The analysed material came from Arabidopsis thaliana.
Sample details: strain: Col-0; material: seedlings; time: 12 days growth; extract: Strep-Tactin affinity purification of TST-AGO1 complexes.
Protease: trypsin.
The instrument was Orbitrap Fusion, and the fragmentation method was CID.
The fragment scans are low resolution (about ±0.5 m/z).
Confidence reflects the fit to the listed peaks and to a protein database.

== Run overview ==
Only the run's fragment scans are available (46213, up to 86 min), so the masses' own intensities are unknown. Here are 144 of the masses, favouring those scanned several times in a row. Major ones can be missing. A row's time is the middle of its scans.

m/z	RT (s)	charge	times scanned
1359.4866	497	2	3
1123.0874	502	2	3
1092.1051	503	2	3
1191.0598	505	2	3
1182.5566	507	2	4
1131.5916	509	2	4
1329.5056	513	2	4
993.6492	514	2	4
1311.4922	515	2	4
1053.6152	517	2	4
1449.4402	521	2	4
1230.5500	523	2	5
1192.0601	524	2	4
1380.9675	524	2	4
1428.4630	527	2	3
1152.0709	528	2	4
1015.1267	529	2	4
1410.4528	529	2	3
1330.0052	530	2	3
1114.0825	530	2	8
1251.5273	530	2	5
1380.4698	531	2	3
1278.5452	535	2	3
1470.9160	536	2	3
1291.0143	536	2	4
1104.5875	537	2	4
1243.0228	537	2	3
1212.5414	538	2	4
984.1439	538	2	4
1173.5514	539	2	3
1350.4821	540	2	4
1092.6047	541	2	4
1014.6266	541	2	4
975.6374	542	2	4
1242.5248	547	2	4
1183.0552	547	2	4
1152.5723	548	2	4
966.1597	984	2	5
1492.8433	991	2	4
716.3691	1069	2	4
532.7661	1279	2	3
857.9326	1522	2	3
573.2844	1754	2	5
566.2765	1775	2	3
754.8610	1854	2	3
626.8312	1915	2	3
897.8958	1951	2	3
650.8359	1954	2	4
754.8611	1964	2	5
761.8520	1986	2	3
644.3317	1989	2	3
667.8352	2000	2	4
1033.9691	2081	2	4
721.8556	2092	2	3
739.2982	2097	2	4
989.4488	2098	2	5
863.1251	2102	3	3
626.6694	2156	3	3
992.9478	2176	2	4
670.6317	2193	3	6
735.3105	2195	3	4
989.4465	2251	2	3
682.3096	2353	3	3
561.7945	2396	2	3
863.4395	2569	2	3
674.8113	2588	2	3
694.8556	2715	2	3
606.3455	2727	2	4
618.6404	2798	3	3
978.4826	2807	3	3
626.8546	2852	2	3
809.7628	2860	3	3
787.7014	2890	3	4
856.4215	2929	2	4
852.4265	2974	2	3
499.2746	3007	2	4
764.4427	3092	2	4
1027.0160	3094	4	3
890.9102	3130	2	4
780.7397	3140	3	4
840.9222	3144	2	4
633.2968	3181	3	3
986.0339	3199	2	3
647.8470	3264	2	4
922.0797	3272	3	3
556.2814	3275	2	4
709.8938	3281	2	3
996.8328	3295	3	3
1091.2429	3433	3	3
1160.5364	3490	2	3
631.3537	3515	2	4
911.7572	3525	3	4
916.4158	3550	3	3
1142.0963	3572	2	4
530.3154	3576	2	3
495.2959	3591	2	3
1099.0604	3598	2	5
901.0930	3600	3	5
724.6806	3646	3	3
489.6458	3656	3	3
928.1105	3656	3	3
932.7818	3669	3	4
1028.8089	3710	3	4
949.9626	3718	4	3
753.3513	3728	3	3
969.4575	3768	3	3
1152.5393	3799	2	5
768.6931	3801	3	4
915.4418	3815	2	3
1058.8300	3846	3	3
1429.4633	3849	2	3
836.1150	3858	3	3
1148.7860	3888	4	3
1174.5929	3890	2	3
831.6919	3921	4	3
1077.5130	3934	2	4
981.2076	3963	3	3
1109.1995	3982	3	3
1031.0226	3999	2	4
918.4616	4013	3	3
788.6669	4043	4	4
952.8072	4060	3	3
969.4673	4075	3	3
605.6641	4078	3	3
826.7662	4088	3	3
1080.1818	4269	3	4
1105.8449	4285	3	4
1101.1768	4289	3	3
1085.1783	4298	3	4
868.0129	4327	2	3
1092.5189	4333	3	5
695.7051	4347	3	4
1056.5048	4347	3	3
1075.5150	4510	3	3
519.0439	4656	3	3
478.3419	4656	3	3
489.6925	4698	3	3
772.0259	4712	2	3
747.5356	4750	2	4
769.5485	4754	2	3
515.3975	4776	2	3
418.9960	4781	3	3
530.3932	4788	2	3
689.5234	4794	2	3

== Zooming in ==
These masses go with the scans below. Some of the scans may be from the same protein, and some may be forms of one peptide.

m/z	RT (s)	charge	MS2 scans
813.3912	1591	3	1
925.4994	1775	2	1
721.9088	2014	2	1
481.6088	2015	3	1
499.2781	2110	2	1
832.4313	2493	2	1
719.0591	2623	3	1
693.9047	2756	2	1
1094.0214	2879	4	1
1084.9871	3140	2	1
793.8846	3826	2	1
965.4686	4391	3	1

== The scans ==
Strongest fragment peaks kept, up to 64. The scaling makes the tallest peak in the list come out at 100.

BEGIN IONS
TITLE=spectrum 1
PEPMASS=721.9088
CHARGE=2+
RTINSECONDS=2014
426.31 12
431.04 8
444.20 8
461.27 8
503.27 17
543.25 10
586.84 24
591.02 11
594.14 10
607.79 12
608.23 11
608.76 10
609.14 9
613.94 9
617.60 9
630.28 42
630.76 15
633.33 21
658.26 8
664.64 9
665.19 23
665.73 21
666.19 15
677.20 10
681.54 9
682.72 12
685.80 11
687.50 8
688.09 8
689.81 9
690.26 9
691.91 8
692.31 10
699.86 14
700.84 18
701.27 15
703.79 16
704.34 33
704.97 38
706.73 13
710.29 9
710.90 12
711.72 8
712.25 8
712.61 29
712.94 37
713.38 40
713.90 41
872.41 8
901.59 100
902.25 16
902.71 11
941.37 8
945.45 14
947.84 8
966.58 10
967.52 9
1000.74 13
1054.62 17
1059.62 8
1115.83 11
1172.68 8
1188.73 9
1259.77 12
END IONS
Explained peaks:
633.33  y6
945.45  y9
966.58  b9
713.38  precursor-H2O^2
Top hit: VRELLAQGVSQSR
Confidence in the match: 0.90
From: Eukaryotic translation initiation factor 3 subunit C (TIF3C1, O49160)

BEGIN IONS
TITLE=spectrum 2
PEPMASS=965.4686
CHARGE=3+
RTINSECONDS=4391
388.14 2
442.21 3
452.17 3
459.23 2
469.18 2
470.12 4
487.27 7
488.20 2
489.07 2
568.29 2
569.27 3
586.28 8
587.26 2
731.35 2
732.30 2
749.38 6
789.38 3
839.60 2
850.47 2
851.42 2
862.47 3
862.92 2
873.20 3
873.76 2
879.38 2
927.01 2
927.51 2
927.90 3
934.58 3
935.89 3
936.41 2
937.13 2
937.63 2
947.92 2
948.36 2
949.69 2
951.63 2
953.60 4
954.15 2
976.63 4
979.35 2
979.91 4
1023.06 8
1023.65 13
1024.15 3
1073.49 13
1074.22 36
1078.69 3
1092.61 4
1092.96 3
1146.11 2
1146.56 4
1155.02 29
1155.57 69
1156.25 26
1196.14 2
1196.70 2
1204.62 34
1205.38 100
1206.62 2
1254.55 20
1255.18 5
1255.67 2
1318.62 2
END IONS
Explained peaks:
452.17  y4
976.63  y9
1023.06  y18^2
1073.49  y19^2
1155.02  y20^2
1204.62  y21^2
1254.55  y22^2
388.14  b4
487.27  b5
586.28  b6
749.38  b7
850.47  b8
470.12  b5-NH3
568.29  b6-H2O
569.27  b6-NH3
488.20  b5 isotope
587.26  b6 isotope
851.42  b8 isotope
Top hit: SGDQVVYTSSFFGDELWPADKLGFTK
Confidence in the match: 0.90
From: Rubredoxin family protein (AN1_LOCUS22495, A0A5S9Y595)

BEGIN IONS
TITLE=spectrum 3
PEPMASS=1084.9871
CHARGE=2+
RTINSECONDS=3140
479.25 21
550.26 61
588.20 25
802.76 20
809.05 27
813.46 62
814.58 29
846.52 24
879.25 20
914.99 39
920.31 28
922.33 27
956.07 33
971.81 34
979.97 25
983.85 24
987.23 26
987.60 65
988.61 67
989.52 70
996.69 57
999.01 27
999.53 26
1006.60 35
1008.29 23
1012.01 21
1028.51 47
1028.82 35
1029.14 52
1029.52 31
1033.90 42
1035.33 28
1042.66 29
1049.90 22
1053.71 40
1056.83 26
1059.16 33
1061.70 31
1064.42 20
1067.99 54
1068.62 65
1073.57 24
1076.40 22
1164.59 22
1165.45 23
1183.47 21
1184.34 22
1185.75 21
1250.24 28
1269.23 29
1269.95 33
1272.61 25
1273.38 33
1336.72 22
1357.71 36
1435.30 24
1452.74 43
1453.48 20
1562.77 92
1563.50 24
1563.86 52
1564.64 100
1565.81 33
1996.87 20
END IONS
Explained peaks:
588.20  y5
813.46  y7
1336.72  y11
1562.77  y13
479.25  b4
1453.48  b12
1563.50  b13-H2O
814.58  y7 isotope
Top hit: SFDEQPETYVC[+57.0215]PQC[+57.0215]IAPK
Confidence in the match: 0.90
From: a variant or close relative of Rubredoxin family protein (AN1_LOCUS22495, A0A5S9Y595)

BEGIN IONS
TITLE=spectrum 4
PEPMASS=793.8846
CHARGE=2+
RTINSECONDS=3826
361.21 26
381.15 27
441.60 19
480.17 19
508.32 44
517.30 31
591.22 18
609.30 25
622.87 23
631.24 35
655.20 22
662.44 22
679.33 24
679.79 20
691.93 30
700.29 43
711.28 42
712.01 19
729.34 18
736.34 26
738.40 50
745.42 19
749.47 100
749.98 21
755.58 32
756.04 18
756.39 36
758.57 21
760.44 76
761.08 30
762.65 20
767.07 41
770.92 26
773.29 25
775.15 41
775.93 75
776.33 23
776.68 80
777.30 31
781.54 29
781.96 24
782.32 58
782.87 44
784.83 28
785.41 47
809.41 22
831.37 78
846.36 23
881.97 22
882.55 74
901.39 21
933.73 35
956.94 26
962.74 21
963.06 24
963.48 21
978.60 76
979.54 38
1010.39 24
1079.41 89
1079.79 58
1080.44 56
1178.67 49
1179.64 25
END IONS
Explained peaks:
361.21  y3
517.30  y5
631.24  y6
760.44  y7
831.37  y8
978.60  y9
1079.41  y10
1178.67  y11
691.93  y13^2
508.32  b5
609.30  b6
756.39  b7
591.22  b6-H2O
809.41  b8-H2O
480.17  a5
381.15  a4 or y7^2
784.83  precursor-H2O^2
979.54  y9 isotope
1179.64  y11 isotope
Top hit: GFGFVTFAENGVADR
Confidence in the match: 0.99
From: hypothetical protein (AT9943_LOCUS17721, A0A7G2F3V0)

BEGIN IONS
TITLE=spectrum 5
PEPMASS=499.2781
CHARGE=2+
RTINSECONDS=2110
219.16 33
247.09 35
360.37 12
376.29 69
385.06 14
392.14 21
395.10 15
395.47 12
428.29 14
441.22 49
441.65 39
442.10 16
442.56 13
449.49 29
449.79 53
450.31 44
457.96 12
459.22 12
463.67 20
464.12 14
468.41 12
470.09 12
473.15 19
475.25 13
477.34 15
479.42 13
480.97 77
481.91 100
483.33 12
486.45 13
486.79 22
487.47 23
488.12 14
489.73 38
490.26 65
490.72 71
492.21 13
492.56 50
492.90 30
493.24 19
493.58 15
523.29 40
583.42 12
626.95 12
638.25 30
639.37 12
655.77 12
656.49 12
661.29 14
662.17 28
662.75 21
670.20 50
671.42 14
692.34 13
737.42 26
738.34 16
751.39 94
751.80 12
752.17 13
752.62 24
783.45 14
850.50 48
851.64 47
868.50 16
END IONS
Explained peaks:
395.10  y3
523.29  y4
638.25  y5
751.39  y6
376.29  y6^2
449.79  y7^2
247.09  b2
360.37  b3
475.25  b4
219.16  a2
490.26  precursor-H2O^2
639.37  y5 isotope
Top hit: VFLDKYGR
Confidence in the match: 0.99
From: Coatomer subunit zeta (AT9943_LOCUS1327, A0A7G2DVM6)

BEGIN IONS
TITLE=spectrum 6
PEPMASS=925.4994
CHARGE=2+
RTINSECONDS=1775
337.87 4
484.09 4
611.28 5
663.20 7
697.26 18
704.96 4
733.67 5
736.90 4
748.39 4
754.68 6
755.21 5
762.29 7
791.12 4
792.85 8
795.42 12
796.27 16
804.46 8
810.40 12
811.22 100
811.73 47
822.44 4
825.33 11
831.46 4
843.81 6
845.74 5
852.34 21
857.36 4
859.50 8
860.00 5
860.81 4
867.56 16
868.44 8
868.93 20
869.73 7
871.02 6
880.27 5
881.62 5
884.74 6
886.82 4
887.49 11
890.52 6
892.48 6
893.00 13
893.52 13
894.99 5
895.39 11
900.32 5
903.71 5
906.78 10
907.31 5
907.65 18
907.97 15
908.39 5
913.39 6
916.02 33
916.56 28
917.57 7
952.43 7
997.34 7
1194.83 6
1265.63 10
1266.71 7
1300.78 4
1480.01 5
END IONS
Explained peaks:
611.28  y5
952.43  y8
1194.83  y11
1265.63  y12
804.46  y15^2
795.42  y15-H2O^2
881.62  b9-NH3
916.02  precursor-H2O^2
1266.71  y12 isotope
Top hit: ELKDVAGGKVNQAHLDR
Confidence in the match: 0.99
From: Probable mitochondrial-processing peptidase subunit alpha-1, mitochondrial (MPPalpha1, Q9ZU25)

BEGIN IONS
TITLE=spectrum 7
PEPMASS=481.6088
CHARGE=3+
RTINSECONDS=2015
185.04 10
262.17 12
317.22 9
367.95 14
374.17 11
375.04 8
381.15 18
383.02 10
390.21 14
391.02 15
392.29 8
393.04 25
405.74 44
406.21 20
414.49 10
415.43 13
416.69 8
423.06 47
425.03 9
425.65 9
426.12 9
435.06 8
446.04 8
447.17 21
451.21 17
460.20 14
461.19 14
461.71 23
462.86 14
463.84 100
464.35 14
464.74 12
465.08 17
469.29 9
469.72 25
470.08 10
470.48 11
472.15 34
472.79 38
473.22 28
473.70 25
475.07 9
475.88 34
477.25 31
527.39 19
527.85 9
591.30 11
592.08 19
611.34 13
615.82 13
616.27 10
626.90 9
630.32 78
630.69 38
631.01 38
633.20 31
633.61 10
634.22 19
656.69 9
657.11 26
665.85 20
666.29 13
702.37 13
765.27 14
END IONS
Explained peaks:
262.17  y2
390.21  y3
477.25  y4
633.20  y6
317.22  y6^2
381.15  y7^2
416.69  y8^2
611.34  b5
405.74  b7^2
527.39  b10^2
591.30  b11^2
475.88  precursor-H2O^3
Top hit: VRELLAQGVSQSR
Confidence in the match: 0.99
From: Eukaryotic translation initiation factor 3 subunit C (TIF3C1, O49160)

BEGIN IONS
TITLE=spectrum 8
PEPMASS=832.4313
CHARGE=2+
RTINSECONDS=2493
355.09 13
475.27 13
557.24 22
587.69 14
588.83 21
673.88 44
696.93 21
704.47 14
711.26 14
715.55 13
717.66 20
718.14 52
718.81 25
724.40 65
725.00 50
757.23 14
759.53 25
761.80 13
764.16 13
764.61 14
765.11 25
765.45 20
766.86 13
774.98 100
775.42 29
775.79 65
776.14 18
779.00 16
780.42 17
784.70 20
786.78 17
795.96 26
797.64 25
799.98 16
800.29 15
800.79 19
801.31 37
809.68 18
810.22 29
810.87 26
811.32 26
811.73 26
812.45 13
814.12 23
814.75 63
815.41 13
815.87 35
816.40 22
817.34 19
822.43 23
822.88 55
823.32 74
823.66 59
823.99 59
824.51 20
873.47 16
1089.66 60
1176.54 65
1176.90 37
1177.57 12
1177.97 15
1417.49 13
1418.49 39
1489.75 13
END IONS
Explained peaks:
759.53  y6
873.47  y7
1089.66  y9
1176.54  y10
588.83  y10^2
673.88  y12^2
724.40  y13^2
774.98  y14^2
1489.75  b14
557.24  b6-H2O
823.32  precursor-H2O^2
Top hit: DTTGLSSENTELKLR
Confidence in the match: 0.99
From: bZIP transcription factor 18 (BZIP18, O22873)

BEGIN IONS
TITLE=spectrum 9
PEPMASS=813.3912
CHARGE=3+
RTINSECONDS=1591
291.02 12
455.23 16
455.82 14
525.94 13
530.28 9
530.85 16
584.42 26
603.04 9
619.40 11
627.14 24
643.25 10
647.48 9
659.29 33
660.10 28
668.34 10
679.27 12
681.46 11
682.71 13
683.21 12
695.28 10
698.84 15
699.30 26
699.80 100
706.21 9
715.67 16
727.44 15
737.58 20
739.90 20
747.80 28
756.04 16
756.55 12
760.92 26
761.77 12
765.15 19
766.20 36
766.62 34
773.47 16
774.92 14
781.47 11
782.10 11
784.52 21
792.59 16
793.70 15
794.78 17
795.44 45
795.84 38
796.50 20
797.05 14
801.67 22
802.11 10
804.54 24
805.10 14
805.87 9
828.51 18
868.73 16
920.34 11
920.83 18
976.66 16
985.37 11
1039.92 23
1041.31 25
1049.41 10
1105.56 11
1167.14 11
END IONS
Explained peaks:
530.28  y4
659.29  y5
920.34  y16^2
699.80  y18^3
766.20  y20^3
828.51  b9
695.28  b8-H2O
Top hit: AASLQQGGDKNDSQESYEVQKR
Confidence in the match: 0.90
From: AT3G11560 protein (At3g11560, Q8H0W4)

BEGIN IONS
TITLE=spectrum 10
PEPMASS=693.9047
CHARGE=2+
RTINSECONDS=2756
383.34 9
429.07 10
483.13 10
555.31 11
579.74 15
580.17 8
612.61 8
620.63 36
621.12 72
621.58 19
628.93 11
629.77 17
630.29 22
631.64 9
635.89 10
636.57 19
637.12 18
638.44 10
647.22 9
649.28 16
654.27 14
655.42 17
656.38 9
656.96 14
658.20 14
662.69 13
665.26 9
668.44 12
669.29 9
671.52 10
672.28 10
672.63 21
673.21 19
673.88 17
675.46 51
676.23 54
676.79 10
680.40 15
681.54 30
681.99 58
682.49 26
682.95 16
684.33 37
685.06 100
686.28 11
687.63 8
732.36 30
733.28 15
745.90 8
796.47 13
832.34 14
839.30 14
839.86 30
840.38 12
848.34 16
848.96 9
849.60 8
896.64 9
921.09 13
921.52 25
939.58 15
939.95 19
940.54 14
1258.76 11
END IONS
Explained peaks:
848.34  y8
1258.76  y12
638.44  b6
732.36  y7-NH3
621.12  b12^2 or y12-H2O^2
685.06  precursor-H2O^2
733.28  y7-NH3 isotope
Top hit: KPAEIVSPLFSAK
Confidence in the match: 0.90
From: DEAD-box ATP-dependent RNA helicase 47, mitochondrial (RH47, Q8W4E1)

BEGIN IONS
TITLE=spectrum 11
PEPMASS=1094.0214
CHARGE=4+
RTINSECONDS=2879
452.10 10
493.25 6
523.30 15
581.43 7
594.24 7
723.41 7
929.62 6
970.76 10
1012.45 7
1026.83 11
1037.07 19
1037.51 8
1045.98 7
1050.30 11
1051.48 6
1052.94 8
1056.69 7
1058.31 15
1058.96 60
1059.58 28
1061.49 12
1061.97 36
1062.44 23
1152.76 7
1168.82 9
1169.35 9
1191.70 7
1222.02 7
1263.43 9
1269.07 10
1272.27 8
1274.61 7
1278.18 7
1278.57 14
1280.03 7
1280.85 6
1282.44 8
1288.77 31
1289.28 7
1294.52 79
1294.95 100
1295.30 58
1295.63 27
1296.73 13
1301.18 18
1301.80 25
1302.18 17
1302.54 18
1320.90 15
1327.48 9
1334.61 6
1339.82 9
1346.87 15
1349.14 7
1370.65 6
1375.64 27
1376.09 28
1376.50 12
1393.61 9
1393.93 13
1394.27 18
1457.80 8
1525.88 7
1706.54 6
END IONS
Explained peaks: -
Top hit: none found

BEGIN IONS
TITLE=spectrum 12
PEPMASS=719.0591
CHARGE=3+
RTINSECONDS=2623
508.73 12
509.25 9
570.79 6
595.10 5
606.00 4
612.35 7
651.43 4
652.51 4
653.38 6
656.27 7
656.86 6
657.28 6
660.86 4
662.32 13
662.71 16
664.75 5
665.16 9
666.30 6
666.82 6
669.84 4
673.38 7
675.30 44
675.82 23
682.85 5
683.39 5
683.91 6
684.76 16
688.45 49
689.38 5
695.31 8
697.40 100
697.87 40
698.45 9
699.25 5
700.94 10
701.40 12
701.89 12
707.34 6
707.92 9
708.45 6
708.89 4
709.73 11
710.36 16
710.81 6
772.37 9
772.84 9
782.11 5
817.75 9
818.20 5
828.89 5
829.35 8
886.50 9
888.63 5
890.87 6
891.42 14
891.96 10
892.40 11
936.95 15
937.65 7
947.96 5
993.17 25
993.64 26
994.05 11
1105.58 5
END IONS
Explained peaks:
662.32  y6
508.73  y9^2
772.37  y14^2
936.95  y17^2
993.17  y18^2
612.35  b6
682.85  b13^2
891.42  b17^2
Top hit: AVLTNIQAEKAPQEVTSEVK
Confidence in the match: 0.90
From: Adenylate kinase 4 (ADK1, O82514)

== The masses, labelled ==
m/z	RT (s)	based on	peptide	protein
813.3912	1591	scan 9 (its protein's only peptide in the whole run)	AASLQQGGDKNDSQESYEVQKR	AT3G11560 protein (Q8H0W4) (rests on one peptide)
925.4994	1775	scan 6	ELKDVAGGKVNQAHLDR	MPPalpha1
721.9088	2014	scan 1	VRELLAQGVSQSR	TIF3C1
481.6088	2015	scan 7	VRELLAQGVSQSR	TIF3C1
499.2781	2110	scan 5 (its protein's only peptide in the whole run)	VFLDKYGR	Coatomer subunit zeta (A0A7G2DVM6) (rests on one peptide)
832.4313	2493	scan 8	DTTGLSSENTELKLR	BZIP18
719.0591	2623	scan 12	AVLTNIQAEKAPQEVTSEVK	ADK1
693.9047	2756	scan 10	KPAEIVSPLFSAK	RH47
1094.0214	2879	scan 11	not assigned	-
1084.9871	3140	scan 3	SFDEQPETYVC[+57.0215]PQC[+57.0215]IAPK	a variant or close relative of Rubredoxin family protein (A0A5S9Y595)
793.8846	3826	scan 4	GFGFVTFAENGVADR	hypothetical protein (A0A7G2F3V0)
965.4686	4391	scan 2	SGDQVVYTSSFFGDELWPADKLGFTK	Rubredoxin family protein (A0A5S9Y595)

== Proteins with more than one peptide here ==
- Scans 2 and 3: 2 peptides of Rubredoxin family protein (AN1_LOCUS22495, A0A5S9Y595) or of its close relatives.